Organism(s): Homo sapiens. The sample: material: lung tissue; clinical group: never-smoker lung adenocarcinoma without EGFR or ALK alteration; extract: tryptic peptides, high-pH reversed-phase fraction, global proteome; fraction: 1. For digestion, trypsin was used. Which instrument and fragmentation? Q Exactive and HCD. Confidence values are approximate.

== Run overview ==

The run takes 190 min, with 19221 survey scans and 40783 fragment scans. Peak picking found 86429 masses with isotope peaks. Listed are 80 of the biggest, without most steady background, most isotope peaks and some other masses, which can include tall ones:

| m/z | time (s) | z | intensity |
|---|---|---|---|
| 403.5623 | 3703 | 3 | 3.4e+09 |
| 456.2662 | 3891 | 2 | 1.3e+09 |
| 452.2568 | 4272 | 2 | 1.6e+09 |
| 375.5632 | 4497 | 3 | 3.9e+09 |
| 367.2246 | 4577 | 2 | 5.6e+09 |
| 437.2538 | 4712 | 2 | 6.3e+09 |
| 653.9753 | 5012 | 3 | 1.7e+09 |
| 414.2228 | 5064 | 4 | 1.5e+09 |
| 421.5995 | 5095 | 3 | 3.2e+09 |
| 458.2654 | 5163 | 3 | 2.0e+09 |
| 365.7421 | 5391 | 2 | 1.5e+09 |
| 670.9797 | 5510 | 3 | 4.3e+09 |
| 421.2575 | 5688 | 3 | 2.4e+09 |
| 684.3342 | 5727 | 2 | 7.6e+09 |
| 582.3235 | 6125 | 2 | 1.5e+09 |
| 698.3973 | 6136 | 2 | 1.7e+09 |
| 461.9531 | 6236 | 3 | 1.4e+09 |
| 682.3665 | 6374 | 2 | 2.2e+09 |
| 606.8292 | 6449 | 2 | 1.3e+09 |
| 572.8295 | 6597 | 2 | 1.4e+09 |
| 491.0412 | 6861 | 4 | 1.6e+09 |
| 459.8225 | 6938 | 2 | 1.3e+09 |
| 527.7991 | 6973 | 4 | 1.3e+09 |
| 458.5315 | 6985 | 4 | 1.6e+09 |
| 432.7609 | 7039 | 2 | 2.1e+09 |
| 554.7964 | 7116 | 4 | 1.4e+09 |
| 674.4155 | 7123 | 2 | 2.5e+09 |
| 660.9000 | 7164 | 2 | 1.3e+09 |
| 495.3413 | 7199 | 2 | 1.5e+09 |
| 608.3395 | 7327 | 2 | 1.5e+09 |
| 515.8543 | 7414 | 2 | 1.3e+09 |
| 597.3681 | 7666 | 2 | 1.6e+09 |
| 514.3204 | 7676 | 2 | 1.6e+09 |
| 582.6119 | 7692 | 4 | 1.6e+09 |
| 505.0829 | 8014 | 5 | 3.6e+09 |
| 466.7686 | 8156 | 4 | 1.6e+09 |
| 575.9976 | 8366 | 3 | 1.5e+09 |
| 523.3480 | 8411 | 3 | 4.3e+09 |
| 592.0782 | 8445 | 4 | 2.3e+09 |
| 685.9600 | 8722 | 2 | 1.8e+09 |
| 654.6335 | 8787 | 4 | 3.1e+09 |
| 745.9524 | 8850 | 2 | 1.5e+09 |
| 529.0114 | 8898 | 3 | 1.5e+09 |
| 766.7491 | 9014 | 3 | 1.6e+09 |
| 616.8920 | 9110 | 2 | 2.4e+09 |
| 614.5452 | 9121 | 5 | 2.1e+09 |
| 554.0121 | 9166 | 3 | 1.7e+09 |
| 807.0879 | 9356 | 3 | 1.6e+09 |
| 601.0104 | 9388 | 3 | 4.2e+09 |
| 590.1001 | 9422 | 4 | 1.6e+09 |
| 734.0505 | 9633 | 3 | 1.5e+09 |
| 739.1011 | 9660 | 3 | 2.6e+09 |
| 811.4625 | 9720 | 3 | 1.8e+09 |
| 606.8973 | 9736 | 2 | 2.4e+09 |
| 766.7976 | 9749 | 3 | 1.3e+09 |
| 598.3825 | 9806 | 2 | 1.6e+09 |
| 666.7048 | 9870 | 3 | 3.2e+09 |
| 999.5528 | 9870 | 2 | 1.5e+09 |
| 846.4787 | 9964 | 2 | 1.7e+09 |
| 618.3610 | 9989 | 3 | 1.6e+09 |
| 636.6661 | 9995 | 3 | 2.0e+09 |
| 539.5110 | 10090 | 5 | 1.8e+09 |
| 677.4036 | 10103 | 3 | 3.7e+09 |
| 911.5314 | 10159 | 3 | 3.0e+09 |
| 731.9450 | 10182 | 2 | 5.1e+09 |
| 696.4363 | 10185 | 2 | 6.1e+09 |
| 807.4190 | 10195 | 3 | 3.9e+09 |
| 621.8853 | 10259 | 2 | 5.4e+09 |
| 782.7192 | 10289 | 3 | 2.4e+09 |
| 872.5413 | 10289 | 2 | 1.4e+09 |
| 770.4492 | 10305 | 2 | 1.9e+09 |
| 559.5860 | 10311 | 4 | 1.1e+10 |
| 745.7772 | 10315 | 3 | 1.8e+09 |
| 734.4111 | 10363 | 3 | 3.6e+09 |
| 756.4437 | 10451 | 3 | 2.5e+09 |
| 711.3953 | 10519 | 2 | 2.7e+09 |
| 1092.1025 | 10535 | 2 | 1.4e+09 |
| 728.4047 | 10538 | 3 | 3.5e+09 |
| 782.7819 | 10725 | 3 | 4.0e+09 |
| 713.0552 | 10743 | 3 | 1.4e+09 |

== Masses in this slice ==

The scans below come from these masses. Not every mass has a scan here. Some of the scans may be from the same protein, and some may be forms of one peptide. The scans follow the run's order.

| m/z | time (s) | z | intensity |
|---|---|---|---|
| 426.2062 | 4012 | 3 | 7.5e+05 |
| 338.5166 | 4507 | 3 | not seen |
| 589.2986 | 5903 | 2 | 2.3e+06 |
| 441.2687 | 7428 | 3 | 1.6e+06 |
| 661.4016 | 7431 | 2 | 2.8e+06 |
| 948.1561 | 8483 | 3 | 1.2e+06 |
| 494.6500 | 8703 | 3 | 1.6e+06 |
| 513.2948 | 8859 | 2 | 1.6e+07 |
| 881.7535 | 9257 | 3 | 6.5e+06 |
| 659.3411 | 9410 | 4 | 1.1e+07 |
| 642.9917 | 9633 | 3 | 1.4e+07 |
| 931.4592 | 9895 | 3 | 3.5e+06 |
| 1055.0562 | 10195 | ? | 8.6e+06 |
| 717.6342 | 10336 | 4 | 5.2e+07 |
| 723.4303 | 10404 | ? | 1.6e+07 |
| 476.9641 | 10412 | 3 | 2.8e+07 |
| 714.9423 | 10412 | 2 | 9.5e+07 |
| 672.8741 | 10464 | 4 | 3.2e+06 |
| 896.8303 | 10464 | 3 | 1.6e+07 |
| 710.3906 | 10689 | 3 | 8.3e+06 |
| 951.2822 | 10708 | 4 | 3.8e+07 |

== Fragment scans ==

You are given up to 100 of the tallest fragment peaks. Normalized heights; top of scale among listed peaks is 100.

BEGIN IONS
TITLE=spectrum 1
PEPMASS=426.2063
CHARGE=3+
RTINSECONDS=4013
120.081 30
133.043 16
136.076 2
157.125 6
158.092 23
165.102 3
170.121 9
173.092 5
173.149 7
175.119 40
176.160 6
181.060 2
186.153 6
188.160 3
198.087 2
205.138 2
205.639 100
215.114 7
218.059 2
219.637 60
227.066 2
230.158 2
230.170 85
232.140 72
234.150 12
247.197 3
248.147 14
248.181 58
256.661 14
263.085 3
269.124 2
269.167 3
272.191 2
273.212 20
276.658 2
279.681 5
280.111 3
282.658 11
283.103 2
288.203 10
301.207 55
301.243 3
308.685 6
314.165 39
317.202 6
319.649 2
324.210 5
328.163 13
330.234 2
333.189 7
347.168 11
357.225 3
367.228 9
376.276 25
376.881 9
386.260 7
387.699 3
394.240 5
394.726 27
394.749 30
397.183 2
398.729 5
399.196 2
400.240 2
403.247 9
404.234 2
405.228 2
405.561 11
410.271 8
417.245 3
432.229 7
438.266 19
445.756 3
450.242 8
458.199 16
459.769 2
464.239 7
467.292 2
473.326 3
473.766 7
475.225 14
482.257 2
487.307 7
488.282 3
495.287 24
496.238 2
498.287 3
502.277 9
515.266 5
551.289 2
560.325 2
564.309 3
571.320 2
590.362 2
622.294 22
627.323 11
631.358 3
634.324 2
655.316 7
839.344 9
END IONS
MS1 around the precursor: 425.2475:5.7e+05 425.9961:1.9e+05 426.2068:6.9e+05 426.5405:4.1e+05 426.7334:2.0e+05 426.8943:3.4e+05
Identified fragments: y1 +R at 175.119, y2 +G at 232.140, y3 +D at 347.168, y4 +Q at 475.225, y5 +F at 622.294, y7 +GC(+57.02) at 839.344, b1 +(+229.16)-A at 301.207, b2 +H at 438.266, b2++ at 219.637, b3 +G at 495.287, b3++ at 248.147, b4 +C(+57.02) at 655.316, b4++ at 328.163, y1-NH3 at 158.092, y2-NH3 at 215.114, y4-NH3 at 458.199, a1 at 273.212, a2 at 410.271, a3 at 467.292, a4 at 627.323, imm. F at 120.081, imm. C(cam) at 133.043, whole tag at 230.170
Top hit: (+229.16)-AHGC(+57.02)FQDGR, 0.99

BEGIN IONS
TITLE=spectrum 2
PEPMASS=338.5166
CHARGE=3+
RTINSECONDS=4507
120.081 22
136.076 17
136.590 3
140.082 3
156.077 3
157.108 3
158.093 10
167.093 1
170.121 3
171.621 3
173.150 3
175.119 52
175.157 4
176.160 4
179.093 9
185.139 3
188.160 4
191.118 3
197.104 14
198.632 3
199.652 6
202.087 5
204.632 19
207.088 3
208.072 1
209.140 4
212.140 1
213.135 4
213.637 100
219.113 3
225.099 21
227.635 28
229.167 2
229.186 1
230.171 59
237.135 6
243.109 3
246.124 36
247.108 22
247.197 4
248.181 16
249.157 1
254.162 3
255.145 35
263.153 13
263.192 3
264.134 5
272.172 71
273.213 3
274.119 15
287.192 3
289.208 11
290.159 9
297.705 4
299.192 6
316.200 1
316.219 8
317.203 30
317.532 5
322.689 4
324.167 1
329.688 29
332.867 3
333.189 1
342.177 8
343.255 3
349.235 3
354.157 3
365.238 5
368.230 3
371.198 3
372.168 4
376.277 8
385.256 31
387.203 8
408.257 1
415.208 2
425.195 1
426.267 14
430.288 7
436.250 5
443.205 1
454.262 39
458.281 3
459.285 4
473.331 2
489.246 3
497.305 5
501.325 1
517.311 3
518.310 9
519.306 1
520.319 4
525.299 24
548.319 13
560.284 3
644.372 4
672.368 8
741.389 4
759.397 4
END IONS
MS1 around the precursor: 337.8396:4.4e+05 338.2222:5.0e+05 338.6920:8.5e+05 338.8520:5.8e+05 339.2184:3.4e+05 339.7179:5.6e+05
Identified fragments: y2 +HV at 255.145, y3 +S at 342.177, y4 +F at 489.246, y5 +A at 560.284, b1 +(+229.16)-S at 317.203, b2 +H at 454.262, b2++ at 227.635, b3 +A at 525.299, b3++ at 263.153, b4 +F at 672.368, b5 +S at 759.397, y2-H2O at 237.135, y3-H2O at 324.167, b2-H2O at 436.250, b5-H2O at 741.389, b5-H2O++ at 371.198, a1 at 289.208, a2 at 426.267, a3 at 497.305, a4 at 644.372, internal FSH-H2O at 354.157, internal FSH at 372.168, internal HAFS at 443.205, imm. F at 120.081, whole tag at 230.171
Top hit: (+229.16)-SHAFSHV, 0.99

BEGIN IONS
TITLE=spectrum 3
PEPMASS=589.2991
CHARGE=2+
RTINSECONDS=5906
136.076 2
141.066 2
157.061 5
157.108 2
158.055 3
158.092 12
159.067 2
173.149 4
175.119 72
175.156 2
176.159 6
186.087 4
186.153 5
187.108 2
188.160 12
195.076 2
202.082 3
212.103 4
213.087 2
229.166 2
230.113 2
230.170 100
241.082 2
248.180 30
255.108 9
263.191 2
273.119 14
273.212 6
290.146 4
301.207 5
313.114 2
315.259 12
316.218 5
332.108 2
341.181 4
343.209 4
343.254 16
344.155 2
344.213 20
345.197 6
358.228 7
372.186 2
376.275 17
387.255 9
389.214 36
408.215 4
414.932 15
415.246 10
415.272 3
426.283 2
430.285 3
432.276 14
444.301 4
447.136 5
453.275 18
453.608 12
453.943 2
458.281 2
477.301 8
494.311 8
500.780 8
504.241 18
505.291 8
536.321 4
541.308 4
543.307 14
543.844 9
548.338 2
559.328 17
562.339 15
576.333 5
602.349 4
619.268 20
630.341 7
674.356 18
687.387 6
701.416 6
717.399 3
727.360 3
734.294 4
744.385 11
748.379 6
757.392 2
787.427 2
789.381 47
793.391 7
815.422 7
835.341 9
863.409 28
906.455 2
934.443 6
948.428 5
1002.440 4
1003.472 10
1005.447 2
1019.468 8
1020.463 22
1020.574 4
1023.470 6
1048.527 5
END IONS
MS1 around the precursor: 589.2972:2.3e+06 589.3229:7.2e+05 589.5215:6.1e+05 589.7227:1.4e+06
Identified fragments: y1 +R at 175.119, y2 +D at 290.146, y3 +V at 389.214, y4 +D at 504.241, y5 +D at 619.268, y6 +D at 734.294, y7 +T at 835.341, b1 +(+229.16)-I at 343.254, b2 +T at 444.301, b3 +D at 559.328, b4 +D at 674.356, b5 +D at 789.381, b7 +VD at 1003.472, y1-H2O at 157.108, y1-NH3 at 158.092, y2-NH3 at 273.119, y3-NH3 at 372.186, a1 at 315.259, internal TDD at 332.108, internal TDDD at 447.136, whole tag at 230.170
Top hit: (+229.16)-ITDDDVDR, 0.99

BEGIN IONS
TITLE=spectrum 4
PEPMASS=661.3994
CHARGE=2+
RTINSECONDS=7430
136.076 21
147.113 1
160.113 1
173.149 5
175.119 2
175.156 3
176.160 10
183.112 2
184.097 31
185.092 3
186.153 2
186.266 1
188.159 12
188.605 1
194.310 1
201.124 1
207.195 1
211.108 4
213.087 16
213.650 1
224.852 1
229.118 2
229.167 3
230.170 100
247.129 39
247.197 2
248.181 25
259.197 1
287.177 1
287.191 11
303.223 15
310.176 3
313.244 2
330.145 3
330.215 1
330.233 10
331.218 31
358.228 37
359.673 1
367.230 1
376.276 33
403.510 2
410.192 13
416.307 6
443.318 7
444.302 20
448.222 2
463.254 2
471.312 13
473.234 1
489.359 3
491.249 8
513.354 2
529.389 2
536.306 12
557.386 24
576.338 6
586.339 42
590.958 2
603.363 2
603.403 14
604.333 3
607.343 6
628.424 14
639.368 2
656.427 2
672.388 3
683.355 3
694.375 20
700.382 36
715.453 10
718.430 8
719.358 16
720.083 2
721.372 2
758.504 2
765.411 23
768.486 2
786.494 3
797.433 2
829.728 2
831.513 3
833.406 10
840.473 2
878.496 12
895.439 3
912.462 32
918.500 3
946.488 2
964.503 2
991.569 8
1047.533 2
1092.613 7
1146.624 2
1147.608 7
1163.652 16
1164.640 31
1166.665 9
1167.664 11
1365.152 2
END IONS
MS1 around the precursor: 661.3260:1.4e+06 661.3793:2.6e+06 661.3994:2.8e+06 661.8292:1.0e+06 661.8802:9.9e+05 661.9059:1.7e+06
Identified fragments: y1 +K(+229.16) at 376.276, y2 +C(+57.02) at 536.306, y3 +A at 607.343, y4 +S at 694.375, y5 +A at 765.411, y6 +L at 878.496, b1 +(+229.16)-T at 331.218, b2 +L at 444.302, b3 +L at 557.386, b4 +A at 628.424, b5 +S at 715.453, b6 +A at 786.494, b6-H2O at 768.486, a1 at 303.223, a2 at 416.307, a3 at 529.389, whole tag at 230.170
Top hit: (+229.16)-TLLASAC(+57.02)K(+229.16), 0.99
Looks chimeric with: (+229.16)-TC(+57.02)LDNLK(+229.16), charge 2, m/z 661.38; its peaks: y2 at 489.359, b2 at 491.249, y3 at 603.403, b3 at 604.333, y4 at 718.430, b4 at 719.358, y5 at 831.513, b5 at 833.406, b6 at 946.488

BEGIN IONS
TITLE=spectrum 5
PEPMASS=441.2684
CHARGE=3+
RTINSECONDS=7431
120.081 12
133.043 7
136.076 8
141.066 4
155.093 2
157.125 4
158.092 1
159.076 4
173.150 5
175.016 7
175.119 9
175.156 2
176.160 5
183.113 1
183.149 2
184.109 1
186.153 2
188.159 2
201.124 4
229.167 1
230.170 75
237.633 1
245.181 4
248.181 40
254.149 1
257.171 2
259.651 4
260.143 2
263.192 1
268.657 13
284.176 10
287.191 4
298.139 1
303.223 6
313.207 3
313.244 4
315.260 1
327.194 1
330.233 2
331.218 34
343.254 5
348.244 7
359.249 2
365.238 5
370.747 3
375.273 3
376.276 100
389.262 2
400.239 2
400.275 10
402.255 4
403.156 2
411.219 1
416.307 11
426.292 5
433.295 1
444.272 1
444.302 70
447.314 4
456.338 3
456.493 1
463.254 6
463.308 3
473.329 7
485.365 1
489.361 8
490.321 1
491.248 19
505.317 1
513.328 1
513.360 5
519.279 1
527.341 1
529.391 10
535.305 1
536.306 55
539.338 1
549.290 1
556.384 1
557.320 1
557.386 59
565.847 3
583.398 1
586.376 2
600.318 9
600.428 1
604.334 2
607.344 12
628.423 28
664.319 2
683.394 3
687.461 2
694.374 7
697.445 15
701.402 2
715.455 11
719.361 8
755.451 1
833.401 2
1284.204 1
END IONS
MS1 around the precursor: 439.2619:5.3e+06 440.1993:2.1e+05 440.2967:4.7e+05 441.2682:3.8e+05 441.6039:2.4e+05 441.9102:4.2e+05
Same neutral mass as scan 4, at another charge and at about the same time. The peaks in common include that scan's b2, b3, b4, b5, y1, y2, y3 and y4.
Identified fragments: y1 +K(+229.16) at 376.276, y2 +C(+57.02) at 536.306, y2++ at 268.657, y3 +A at 607.344, y4 +S at 694.374, b1 +(+229.16)-T at 331.218, b2 +L at 444.302, b3 +L at 557.386, b4 +A at 628.423, b5 +S at 715.455, y1-NH3 at 359.249, y2-NH3 at 519.279, y2-NH3++ at 260.143, b2-H2O at 426.292, b5-H2O at 697.445, a1 at 303.223, a2 at 416.307, a3 at 529.391, a4 at 600.428, a5 at 687.461, internal AS-H2O at 141.066, internal AS at 159.076, imm. C(cam) at 133.043, whole tag at 230.170
Top hit: (+229.16)-TLLASAC(+57.02)K(+229.16), 0.99

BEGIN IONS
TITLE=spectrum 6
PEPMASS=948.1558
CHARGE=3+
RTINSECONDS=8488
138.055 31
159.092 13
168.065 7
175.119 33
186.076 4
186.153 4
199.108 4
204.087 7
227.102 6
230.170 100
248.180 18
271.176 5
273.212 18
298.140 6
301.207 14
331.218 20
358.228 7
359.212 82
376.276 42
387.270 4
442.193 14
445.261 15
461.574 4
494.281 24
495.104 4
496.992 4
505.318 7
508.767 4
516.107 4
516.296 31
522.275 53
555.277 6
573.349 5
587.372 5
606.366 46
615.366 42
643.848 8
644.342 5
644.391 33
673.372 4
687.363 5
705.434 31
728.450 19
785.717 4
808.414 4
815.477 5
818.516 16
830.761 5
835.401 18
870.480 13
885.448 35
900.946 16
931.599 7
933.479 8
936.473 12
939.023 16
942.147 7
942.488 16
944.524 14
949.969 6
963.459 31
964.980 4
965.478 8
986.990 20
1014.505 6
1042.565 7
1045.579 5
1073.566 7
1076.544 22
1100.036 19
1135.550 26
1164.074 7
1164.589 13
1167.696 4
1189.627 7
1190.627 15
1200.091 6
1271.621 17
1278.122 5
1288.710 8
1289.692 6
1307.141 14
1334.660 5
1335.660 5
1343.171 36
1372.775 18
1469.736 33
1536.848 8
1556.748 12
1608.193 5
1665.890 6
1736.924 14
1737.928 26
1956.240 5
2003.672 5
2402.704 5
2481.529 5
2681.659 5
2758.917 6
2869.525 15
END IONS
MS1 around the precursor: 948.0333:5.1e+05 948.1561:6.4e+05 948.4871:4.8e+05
Identified fragments: y1 +R at 175.119, y3 +VI at 387.270, y4 +W at 573.349, y5 +A at 644.391, y7 +PE at 870.480, y9 +AT at 1042.565, y14 at 1469.736, y17++ +GRS at 885.448, y18++ +E at 949.969, y22++ at 1164.074, y25++ +GSA at 1271.621, b1 +(+229.16)-A at 301.207, b2 +G at 358.228, b3 +S at 445.261, b4 +A at 516.296, b5 +V at 615.366, b6 +I at 728.450, b7 +S at 815.477, b8 +E at 944.524, b9 +E at 1073.566, b11++ +GR at 643.848, b12++ +S at 687.363, b17++ at 900.946, b18++ +A at 936.473, b19++ +T at 986.990, b21++ +PE at 1100.036, b22++ +A at 1135.550, b24++ +WV at 1278.122, b25++ +I at 1334.660, y2-NH3 at 271.176, a1 at 273.212, a5 at 587.372, p-H2O+++ at 942.147, p-NH3+++ at 942.488, internal PEA at 298.140, imm. W at 159.092, whole tag at 230.170
Top hit: (+229.16)-AGSAVISEEGRSPGSGEATPEAWVIR, 0.99

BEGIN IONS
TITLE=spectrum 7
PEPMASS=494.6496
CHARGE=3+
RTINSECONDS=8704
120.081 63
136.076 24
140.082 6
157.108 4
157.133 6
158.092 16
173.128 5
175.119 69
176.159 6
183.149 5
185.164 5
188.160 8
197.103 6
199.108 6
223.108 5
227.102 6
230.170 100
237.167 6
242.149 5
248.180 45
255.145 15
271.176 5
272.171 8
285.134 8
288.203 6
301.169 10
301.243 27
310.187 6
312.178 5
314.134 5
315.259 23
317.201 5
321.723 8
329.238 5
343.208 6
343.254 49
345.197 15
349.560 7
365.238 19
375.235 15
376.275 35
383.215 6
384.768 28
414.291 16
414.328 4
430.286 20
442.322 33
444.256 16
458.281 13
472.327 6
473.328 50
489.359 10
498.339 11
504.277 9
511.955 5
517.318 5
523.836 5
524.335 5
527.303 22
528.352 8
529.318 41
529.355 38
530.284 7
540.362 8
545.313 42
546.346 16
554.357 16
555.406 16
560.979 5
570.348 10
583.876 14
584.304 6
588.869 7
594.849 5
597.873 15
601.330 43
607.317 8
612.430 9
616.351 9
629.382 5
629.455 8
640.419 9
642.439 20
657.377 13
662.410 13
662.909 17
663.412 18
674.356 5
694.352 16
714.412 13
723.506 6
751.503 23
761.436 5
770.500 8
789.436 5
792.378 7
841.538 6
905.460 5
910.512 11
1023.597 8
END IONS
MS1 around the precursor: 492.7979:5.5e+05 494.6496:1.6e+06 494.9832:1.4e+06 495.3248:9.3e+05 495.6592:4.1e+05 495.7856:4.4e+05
Identified fragments: y1 +R at 175.119, y2 +L at 288.203, y3 +S at 375.235, y4 +E at 504.277, y5 +P at 601.330, y5++ at 301.169, y6 +L at 714.412, y10++ at 570.348, b1 +(+229.16)-L at 343.254, b2 +V at 442.322, b3 +L at 555.406, b4 +G at 612.430, b5++ +R at 384.768, b8++ +LPE at 554.357, b9++ +S at 597.873, y1-H2O at 157.108, y1-NH3 at 158.092, y2-NH3 at 271.176, y5-NH3 at 584.304, y8-NH3 at 910.512, y9-NH3 at 1023.597, b5-NH3 at 751.503, b9-H2O++ at 588.869, a1 at 315.259, a2 at 414.328, internal PES at 314.134, whole tag at 230.170
Top hit: (+229.16)-LVLGRLPESLR, 0.99
Looks chimeric with: (+229.16)-SIVLQAAVPK(+229.16), charge 3, m/z 495.32; its peaks: y1 at 376.275, b2 at 430.286, y2 at 473.328, b3 at 529.355, b4 at 642.439, b5 at 770.500, b6 at 841.538

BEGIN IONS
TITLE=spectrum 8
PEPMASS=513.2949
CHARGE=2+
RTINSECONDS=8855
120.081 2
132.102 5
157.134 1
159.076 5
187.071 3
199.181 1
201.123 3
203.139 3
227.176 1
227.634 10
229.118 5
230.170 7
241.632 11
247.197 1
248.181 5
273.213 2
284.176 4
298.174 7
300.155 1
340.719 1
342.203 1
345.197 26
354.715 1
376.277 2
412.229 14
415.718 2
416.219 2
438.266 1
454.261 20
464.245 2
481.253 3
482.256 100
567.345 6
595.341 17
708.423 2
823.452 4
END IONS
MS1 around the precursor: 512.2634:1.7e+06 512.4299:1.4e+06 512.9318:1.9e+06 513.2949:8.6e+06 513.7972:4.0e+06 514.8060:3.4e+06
Identified fragments: y1 +L at 132.102, y2 +A at 203.139, b1 +(+229.16)-D at 345.197, b2 +H at 482.256, b3 +I at 595.341, b4 +L at 708.423, b4++ at 354.715, b5 +D at 823.452, b5++ at 412.229, y3-H2O at 300.155, b2-H2O at 464.245, a2 at 454.261, a3 at 567.345, internal DA-CO at 159.076, internal DA at 187.071, internal IL-CO at 199.181, internal LD-CO at 201.123, internal IL at 227.176, internal LD at 229.118, internal ILD at 342.203, whole tag at 230.170
Top hit: (+229.16)-DHILDAL, 0.99

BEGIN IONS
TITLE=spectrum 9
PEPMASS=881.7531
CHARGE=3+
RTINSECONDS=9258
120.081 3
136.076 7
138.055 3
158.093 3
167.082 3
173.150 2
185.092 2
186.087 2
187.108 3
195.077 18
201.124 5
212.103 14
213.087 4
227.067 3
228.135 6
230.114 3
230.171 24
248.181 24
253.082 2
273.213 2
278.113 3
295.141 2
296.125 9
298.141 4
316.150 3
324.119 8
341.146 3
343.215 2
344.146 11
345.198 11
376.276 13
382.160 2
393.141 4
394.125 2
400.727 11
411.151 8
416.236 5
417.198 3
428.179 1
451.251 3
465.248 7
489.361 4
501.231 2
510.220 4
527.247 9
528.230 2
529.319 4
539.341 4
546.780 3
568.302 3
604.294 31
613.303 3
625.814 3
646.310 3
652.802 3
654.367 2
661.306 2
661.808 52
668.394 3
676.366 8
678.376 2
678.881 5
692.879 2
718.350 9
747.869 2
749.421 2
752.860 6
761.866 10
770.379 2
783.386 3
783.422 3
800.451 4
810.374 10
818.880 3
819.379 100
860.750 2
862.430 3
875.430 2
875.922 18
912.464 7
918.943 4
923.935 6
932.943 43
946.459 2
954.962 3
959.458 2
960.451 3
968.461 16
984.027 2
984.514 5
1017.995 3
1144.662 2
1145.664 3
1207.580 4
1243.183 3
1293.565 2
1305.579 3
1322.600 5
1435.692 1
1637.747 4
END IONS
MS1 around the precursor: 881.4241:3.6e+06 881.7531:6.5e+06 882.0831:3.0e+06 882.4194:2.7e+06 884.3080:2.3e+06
Identified fragments: b1 +(+229.16)-D at 345.198, b2 +A at 416.236, b3 +L at 529.319, b4++ +R at 343.215, b5 +D at 800.451, b5++ at 400.727, b6++ +E at 465.248, b7++ +Y at 546.780, b8 +D at 1207.580, b8++ at 604.294, b9 +D at 1322.600, b9++ at 661.808, b10 +L at 1435.692, b10++ at 718.350, b11++ +S at 761.866, b12 +D at 1637.747, b12++ at 819.379, b13++ +L at 875.922, b14++ +N at 932.943, b15++ +A at 968.461, b16++ +V at 1017.995, y2-H2O at 187.108, y3-H2O at 316.150, y4-CH4SO at 417.198, b4-NH3 at 668.394, b5-NH3 at 783.422, b6-NH3 at 912.464, b9-NH3 at 1305.579, b9-H2O++ at 652.802, b11-H2O++ at 752.860, b12-H2O++ at 810.374, b14-H2O++ at 923.935, b15-H2O++ at 959.458, internal NA-CO at 158.093, internal NA at 186.087, internal LS at 201.124, internal LN at 228.135, internal DDL at 344.146, internal YDD at 394.125, imm. Y at 136.076, whole tag at 230.171
Top hit: (+229.16)-DALRDEYDDLSDLNAVQM(+15.99)ESV, 0.90

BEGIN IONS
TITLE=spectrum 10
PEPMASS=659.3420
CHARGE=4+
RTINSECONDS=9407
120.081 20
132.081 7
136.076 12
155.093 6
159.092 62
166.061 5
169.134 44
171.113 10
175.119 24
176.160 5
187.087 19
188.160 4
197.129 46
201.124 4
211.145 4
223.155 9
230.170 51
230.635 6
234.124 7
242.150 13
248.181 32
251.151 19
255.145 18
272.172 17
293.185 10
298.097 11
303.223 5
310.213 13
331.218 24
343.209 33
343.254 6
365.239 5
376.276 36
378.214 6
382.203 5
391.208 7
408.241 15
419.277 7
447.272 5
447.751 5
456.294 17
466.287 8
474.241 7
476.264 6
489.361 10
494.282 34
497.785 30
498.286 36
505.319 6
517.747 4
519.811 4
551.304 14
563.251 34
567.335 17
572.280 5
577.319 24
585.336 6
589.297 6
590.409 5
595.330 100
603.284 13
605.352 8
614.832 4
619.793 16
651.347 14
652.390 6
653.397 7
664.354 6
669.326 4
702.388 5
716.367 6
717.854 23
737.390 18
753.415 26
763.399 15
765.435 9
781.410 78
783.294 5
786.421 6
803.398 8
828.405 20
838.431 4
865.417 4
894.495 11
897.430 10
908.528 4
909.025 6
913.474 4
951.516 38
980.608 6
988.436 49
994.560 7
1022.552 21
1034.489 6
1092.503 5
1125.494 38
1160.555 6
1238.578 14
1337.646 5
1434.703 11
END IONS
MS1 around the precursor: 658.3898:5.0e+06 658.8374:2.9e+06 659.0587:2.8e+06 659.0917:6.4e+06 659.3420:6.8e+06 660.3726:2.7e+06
Identified fragments: y1 +R at 175.119, y2 +P at 272.172, y3 +A at 343.209, y4 +L at 456.294, y5 +E at 585.336, b1 +(+229.16)-T at 331.218, b2 +Y at 494.282, b3 +T at 595.330, b4 +W at 781.410, b5 +L at 894.495, b6 +G at 951.516, b7 +A at 1022.552, y2-NH3 at 255.145, y7-CH4SO at 828.405, y8-CH4SO at 988.436, y9-CH4SO at 1125.494, y10-CH4SO at 1238.578, y11-CH4SO at 1337.646, y12-CH4SO at 1434.703, b3-H2O at 577.319, b4-H2O at 763.399, a1 at 303.223, a2 at 466.287, a3 at 567.335, a4 at 753.415, a7 at 994.560, internal LGA at 242.150, internal LPV at 310.213, internal PVLH at 447.272, imm. Y at 136.076, imm. W at 159.092, whole tag at 230.170
Top hit: (+229.16)-TYTWLGALPVLHC(+57.02)C(+57.02)M(+15.99)ELAPR isolated at M+1, 0.65; alternatively (+229.16)-TYTWLGALP(+15.99)VLHC(+57.02)C(+57.02)MELAPR isolated at M+1, 0.25
The fragments leave the site open.

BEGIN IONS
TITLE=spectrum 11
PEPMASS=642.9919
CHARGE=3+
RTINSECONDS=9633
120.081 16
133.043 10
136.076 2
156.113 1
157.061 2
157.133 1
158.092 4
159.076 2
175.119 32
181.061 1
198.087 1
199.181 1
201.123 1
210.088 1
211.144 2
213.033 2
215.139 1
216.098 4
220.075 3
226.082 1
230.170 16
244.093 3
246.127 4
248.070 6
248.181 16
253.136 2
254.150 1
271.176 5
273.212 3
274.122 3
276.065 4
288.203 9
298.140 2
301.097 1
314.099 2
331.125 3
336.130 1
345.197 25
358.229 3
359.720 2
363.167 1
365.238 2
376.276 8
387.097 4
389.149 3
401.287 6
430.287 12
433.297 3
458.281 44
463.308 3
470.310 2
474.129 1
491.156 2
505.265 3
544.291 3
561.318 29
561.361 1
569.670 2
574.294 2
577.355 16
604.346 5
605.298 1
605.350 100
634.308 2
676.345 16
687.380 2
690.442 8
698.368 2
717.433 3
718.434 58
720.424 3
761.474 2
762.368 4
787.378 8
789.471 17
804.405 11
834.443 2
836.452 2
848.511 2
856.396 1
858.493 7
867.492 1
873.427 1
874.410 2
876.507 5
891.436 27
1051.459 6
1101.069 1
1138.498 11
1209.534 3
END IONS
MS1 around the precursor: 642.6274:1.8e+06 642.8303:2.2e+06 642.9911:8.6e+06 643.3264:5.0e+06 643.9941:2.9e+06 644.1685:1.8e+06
Identified fragments: y1 +R at 175.119, y2 +I at 288.203, y3 +L at 401.287, y4 +C(+57.02) at 561.318, y5 +D at 676.345, y6 +Q at 804.405, y7 +S at 891.436, y8 +C(+57.02) at 1051.459, y9 +S at 1138.498, y10 +A at 1209.534, b1 +(+229.16)-D at 345.197, b2 +L at 458.281, b3 +F at 605.350, b4 +L at 718.434, b5 +A at 789.471, b6 +S at 876.507, y1-NH3 at 158.092, y2-NH3 at 271.176, y4-NH3 at 544.291, y6-NH3 at 787.378, y7-H2O at 873.427, y7-NH3 at 874.410, b6-H2O at 858.493, a2 at 430.287, a3 at 577.355, a4 at 690.442, a5 at 761.474, a6 at 848.511, internal AS at 159.076, internal SQ-H2O at 198.087, internal SQ at 216.098, internal SC(+57.02)-CO at 220.075, internal QD at 244.093, internal C(+57.02)L-CO at 246.127, internal SC(+57.02) at 248.070, internal C(+57.02)L at 274.122, internal DC(+57.02) at 276.065, internal SQD at 331.125, internal DC(+57.02)L at 389.149, internal C(+57.02)SQD at 491.156, imm. F at 120.081, imm. C(cam) at 133.043, whole tag at 230.170
Top hit: (+229.16)-DLFLASC(+57.02)SQDC(+57.02)LIR, 0.99

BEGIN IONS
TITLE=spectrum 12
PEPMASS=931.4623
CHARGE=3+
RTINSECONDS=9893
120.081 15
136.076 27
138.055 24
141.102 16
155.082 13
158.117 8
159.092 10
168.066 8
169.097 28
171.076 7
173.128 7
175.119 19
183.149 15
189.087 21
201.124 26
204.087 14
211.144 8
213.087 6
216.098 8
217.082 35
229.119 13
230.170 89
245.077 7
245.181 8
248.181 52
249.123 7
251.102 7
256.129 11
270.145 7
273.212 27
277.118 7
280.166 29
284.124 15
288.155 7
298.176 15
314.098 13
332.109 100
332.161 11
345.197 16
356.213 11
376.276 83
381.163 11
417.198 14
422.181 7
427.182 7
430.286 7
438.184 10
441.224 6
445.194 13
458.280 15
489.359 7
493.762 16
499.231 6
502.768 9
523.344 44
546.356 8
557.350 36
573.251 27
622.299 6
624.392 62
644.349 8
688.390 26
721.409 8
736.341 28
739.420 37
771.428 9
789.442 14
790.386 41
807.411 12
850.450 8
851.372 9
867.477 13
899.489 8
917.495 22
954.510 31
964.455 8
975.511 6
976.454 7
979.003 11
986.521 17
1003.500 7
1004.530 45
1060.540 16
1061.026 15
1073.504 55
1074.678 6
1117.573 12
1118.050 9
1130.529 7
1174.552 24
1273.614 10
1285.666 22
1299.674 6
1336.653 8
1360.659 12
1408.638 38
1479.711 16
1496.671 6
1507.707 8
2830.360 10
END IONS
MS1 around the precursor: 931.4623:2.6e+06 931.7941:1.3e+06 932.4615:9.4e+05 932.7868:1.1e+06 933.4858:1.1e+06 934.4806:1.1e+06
Identified fragments: y1 +K(+229.16) at 376.276, y2 +F at 523.344, y3 +T at 624.392, y4 +D at 739.420, y5 +Q at 867.477, y6 +S at 954.510, y7 +Y at 1117.573, y9 +PA at 1285.666, y15++ at 979.003, y16++ +Y at 1060.540, y17++ +D at 1118.050, b2 +SE at 217.082, b3 +D at 332.109, b4 +L at 445.194, b12 at 1408.638, b13 +V at 1507.707, y4-H2O at 721.409, y5-NH3 at 850.450, b3-H2O at 314.098, b4-H2O at 427.182, a2 at 189.087, a4 at 417.198, a13 at 1479.711, internal PAY at 332.161, imm. F at 120.081, imm. Y at 136.076, whole tag at 230.170
Top hit: SEDLLDYGPFRDVPAYSQDTFK(+229.16), 0.99

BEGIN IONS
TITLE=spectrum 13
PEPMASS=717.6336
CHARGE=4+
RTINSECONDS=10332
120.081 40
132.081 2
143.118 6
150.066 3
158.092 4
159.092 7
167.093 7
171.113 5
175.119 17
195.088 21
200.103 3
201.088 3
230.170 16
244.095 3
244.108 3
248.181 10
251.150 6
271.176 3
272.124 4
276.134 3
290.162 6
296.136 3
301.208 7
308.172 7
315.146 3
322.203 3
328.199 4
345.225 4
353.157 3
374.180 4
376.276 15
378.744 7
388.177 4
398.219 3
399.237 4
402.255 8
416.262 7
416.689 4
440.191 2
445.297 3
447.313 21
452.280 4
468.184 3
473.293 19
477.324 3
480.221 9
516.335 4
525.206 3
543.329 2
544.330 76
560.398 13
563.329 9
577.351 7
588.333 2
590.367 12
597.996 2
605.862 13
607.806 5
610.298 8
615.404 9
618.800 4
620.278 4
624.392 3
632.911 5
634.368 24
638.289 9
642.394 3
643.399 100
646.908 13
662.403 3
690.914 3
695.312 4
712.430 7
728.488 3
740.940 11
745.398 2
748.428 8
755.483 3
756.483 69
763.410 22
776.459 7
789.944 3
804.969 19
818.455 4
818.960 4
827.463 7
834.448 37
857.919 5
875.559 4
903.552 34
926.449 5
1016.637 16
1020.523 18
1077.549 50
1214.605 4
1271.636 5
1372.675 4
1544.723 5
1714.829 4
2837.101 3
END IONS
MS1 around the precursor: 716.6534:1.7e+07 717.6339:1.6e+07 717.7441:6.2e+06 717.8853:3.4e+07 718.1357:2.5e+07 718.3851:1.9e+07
Identified fragments: y1 +R at 175.119, y3 +GI at 345.225, y4 +A at 416.262, y5 +F at 563.329, y6 +A at 634.368, y7 +E at 763.410, y8 +A at 834.448, y9 +W at 1020.523, y10 +G at 1077.549, y11 +H at 1214.605, y11++ at 607.806, y12 +G at 1271.636, y13 +T at 1372.675, y15 +GD at 1544.723, y17 +GL at 1714.829, y17++ at 857.919, y18++ +H at 926.449, b1 +(+229.16)-A at 301.208, b2 +T at 402.255, b3 +A at 473.293, b4 +A at 544.330, b5 +V at 643.399, b6 +I at 756.483, b7 +F at 903.552, b8 +L at 1016.637, b9++ +H at 577.351, b10++ +G at 605.862, b11++ +L at 662.403, b12++ +G at 690.914, b13++ +D at 748.428, b15++ +TG at 827.463, b20+++ at 745.398, y1-NH3 at 158.092, y2-NH3 at 271.176, y3-NH3 at 328.199, y4-NH3 at 399.237, b14-H2O++ at 789.944, b15-H2O++ at 818.455, a3 at 445.297, a4 at 516.335, a5 at 615.404, a6 at 728.488, a7 at 875.559, internal AV-CO at 143.118, internal HG-CO at 167.093, internal AV at 171.113, internal HG at 195.088, internal AE at 201.088, internal GW at 244.108, internal LH at 251.150, internal AEA at 272.124, internal FAG at 276.134, internal TGH at 296.136, internal LHG at 308.172, internal GWA at 315.146, internal TGHG at 353.157, internal FLH at 398.219, imm. F at 120.081, imm. W at 159.092, whole tag at 230.170, b15-H2O++ isotope at 818.960
Top hit: (+229.16)-ATAAVIFLHGLGDTGHGWAEAFAGIR, 0.99

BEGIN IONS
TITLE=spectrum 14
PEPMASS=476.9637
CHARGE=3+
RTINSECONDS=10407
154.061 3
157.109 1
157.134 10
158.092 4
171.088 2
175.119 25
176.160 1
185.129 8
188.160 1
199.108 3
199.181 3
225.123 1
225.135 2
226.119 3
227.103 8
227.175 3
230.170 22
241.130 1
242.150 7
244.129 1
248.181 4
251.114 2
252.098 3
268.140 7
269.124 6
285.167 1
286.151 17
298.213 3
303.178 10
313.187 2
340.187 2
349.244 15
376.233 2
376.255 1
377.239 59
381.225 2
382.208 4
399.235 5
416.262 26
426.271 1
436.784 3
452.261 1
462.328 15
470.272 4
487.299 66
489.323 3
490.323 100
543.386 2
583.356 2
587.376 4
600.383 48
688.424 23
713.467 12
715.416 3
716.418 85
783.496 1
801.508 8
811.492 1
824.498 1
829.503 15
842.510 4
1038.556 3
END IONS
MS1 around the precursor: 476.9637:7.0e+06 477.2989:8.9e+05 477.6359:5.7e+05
Identified fragments: y1 +R at 175.119, y2 +Q at 303.178, y3 +L at 416.262, y4 +A at 487.299, y5 +L at 600.383, y6 +I at 713.467, y7 +E at 842.510, b1 +(+229.16)-F at 377.239, b2 +L at 490.323, b3 +P at 587.376, b4 +E at 716.418, b5 +I at 829.503, y1-H2O at 157.109, y1-NH3 at 158.092, y2-H2O at 285.167, y2-NH3 at 286.151, y3-NH3 at 399.235, y4-NH3 at 470.272, y5-NH3 at 583.356, y7-H2O at 824.498, b5-H2O at 811.492, a1 at 349.244, a2 at 462.328, a4 at 688.424, a5 at 801.508, internal LA-CO at 157.134, internal LA at 185.129, internal PE-CO at 199.108, internal IL-CO at 199.181, internal PE at 227.103, internal IL at 227.175, internal LQ at 242.150, internal ILA at 298.213, internal ALQ at 313.187, internal LPE at 340.187, internal LALQ at 426.271, whole tag at 230.170
Top hit: (+229.16)-FLPEILALQR, 0.99

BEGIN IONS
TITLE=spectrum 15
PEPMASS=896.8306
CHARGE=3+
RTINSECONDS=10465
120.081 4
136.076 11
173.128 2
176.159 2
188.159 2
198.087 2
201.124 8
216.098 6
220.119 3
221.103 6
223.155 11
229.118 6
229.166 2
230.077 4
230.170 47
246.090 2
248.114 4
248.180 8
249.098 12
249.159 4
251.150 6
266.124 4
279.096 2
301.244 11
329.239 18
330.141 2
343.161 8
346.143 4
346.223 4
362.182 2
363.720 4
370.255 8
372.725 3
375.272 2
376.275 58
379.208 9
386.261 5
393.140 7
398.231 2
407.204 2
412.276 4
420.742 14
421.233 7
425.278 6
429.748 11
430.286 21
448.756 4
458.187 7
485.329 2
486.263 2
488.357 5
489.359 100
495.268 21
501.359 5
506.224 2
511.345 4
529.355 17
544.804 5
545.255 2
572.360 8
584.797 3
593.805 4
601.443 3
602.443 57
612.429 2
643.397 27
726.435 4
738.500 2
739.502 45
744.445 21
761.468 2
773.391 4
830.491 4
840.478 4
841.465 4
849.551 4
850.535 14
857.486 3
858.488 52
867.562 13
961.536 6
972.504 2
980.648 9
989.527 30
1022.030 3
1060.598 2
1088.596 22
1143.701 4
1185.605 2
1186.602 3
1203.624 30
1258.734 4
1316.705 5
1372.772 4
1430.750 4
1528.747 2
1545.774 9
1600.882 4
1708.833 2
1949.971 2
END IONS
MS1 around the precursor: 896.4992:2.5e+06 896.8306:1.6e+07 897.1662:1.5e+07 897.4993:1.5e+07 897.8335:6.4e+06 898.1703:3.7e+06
Identified fragments: y1 +K(+229.16) at 376.275, y2 +L at 489.359, y3 +I at 602.443, y4 +H at 739.502, y4++ at 370.255, y5 +Q at 867.562, y6 +L at 980.648, y7 +Y at 1143.701, y7++ at 572.360, y8 +D at 1258.734, y9 +N at 1372.772, y11 +DL at 1600.882, b1 +(+229.16)-V at 329.239, b2 +T at 430.286, b3 +V at 529.355, b4 +N at 643.397, b5 +T at 744.445, b6 +N at 858.488, b7 +M at 989.527, b8 +V at 1088.596, b9 +D at 1203.624, b10 +L at 1316.705, b11 +N at 1430.750, b12 +D at 1545.774, b13 +Y at 1708.833, b15 +LQ at 1949.971, y5-NH3 at 850.535, b2-H2O at 412.276, b3-H2O at 511.345, b5-H2O at 726.435, b6-H2O at 840.478, b6-NH3 at 841.465, b7-NH3 at 972.504, b9-H2O at 1185.605, b9-NH3 at 1186.602, b12-NH3 at 1528.747, a1 at 301.244, a3 at 501.359, a6 at 830.491, a7 at 961.536, a8 at 1060.598, internal TV-CO at 173.128, internal NT-H2O at 198.087, internal TV at 201.124, internal NT at 216.098, internal HI-CO at 223.155, internal DL at 229.118, internal ND at 230.077, internal NM at 246.090, internal HI at 251.150, internal QH at 266.124, internal DY at 279.096, internal NTN at 330.141, internal DLN at 343.161, internal MVD at 346.143, internal LQH at 379.208, internal NDY at 393.140, internal DLND at 458.187, internal LNDY at 506.224, imm. Y at 136.076, whole tag at 230.170
Top hit: (+229.16)-VTVNTNMVDLNDYLQHILK(+229.16), 0.99

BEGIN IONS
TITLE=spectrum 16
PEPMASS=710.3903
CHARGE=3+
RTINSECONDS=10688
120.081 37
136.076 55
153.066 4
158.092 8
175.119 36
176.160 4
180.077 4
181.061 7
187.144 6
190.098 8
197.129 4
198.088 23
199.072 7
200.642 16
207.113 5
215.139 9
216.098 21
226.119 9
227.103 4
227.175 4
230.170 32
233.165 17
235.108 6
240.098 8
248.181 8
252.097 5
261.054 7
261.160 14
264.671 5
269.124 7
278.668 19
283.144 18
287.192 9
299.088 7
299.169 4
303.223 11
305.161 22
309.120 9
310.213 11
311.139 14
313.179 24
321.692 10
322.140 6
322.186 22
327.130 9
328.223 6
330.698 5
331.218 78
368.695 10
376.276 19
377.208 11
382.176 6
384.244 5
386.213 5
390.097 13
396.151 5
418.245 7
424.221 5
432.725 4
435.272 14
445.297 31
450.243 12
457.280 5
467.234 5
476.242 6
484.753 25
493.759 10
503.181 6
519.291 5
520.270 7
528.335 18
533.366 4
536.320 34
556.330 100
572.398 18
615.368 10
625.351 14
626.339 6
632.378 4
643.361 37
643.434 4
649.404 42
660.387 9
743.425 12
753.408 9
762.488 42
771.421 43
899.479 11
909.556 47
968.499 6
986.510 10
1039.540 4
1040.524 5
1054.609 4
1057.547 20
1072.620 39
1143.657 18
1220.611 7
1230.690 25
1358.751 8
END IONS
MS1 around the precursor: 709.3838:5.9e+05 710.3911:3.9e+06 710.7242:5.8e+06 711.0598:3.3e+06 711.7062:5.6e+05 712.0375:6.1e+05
Identified fragments: y1 +R at 175.119, y2 +F at 322.186, y3 +L at 435.272, y4 +T at 536.320, y5 +L at 649.404, y6 +L at 762.488, y7 +F at 909.556, y8 +Y at 1072.620, y9 +A at 1143.657, y10 +S at 1230.690, y11 +Q at 1358.751, b1 +(+229.16)-T at 331.218, b3 +PQ at 556.330, b4 +S at 643.361, b5 +Q at 771.421, b6 +Q at 899.479, b7 +S at 986.510, b8 +A at 1057.547, b9 +Y at 1220.611, y1-NH3 at 158.092, y2-NH3 at 305.161, y3-NH3 at 418.245, y4-NH3 at 519.291, y5-NH3 at 632.378, y8-H2O at 1054.609, b4-H2O at 625.351, b4-NH3 at 626.339, b5-H2O at 753.408, b7-H2O at 968.499, b8-H2O at 1039.540, b8-NH3 at 1040.524, a1 at 303.223, a3 at 528.335, a4 at 615.368, a5 at 743.425, internal LT-CO at 187.144, internal LT-H2O at 197.129, internal QS-H2O at 198.088, internal AY-CO at 207.113, internal LT at 215.139, internal QS at 216.098, internal PQ at 226.119, internal LL at 227.175, internal FL-CO at 233.165, internal AY at 235.108, internal FL at 261.160, internal YF-CO at 283.144, internal LLT-H2O at 310.213, internal YF at 311.139, internal SAY at 322.140, internal LLT at 328.223, internal AYF at 382.176, internal YFL at 424.221, imm. F at 120.081, imm. Y at 136.076, whole tag at 230.170
Top hit: (+229.16)-TPQSQQSAYFLLTLFR, 0.99

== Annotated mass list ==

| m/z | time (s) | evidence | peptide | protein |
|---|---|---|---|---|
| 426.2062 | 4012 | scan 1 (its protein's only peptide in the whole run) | (+229.16)-AHGC(+57.02)FQDGR | IRF2BPL (rests on one peptide) |
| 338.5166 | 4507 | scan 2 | (+229.16)-SHAFSHV | PDLIM7 |
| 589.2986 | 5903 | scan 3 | (+229.16)-ITDDDVDR | COPB1 |
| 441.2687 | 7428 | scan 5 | (+229.16)-TLLASAC(+57.02)K(+229.16) | ELP2 |
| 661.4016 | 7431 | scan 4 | (+229.16)-TLLASAC(+57.02)K(+229.16) | ELP2 |
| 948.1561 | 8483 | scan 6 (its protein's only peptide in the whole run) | (+229.16)-AGSAVISEEGRSPGSGEATPEAWVIR | DGKQ (rests on one peptide) |
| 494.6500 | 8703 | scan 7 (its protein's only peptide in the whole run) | (+229.16)-LVLGRLPESLR | TSC2 (rests on one peptide) |
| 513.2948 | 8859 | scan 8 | (+229.16)-DHILDAL | RPN1 |
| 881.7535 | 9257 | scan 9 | (+229.16)-DALRDEYDDLSDLNAVQM(+15.99)ESV | PGRMC2 |
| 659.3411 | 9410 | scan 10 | (+229.16)-TYTWLGALPVLHC(+57.02)C(+57.02)M(+15.99)ELAPR isolated at M+1 (site uncertain) | RNF213 |
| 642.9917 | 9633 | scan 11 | (+229.16)-DLFLASC(+57.02)SQDC(+57.02)LIR | ELP2 |
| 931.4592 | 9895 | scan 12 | SEDLLDYGPFRDVPAYSQDTFK(+229.16) | RPN1 |
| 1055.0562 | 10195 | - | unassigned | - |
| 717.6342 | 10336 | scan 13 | (+229.16)-ATAAVIFLHGLGDTGHGWAEAFAGIR | LYPLA1 |
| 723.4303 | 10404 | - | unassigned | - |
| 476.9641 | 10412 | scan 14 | (+229.16)-FLPEILALQR | RNF213 |
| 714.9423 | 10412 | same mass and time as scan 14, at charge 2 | (+229.16)-FLPEILALQR | RNF213 |
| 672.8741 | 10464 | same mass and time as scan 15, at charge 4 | (+229.16)-VTVNTNMVDLNDYLQHILK(+229.16) | COPB1 |
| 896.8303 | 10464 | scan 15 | (+229.16)-VTVNTNMVDLNDYLQHILK(+229.16) | COPB1 |
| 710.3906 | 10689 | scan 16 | (+229.16)-TPQSQQSAYFLLTLFR | RNF213 |
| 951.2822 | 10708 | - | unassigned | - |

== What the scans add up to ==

- Scans 3 and 15: 2 peptides of Coatomer subunit beta (COPB1, P53618). These scans cover residues 605-612 and 853-871 of its 953 residues.
- Scans 4, 5 and 11: 2 peptides of Elongator complex protein 2 (ELP2, Q6IA86). These scans cover residues 221-234 and 580-587 of its 826 residues.
- Scans 8 and 12: 2 peptides of Dolichyl-diphosphooligosaccharide--protein glycosyltransferase subunit 1 (RPN1, P04843). These scans cover residues 194-215 and 601-607 of its 607 residues.
- Scans 10, 14 and 16: 3 peptides of E3 ubiquitin-protein ligase RNF213 (RNF213, Q63HN8). These scans cover residues 688-707, 4362-4377 and 4783-4792 of its 5207 residues.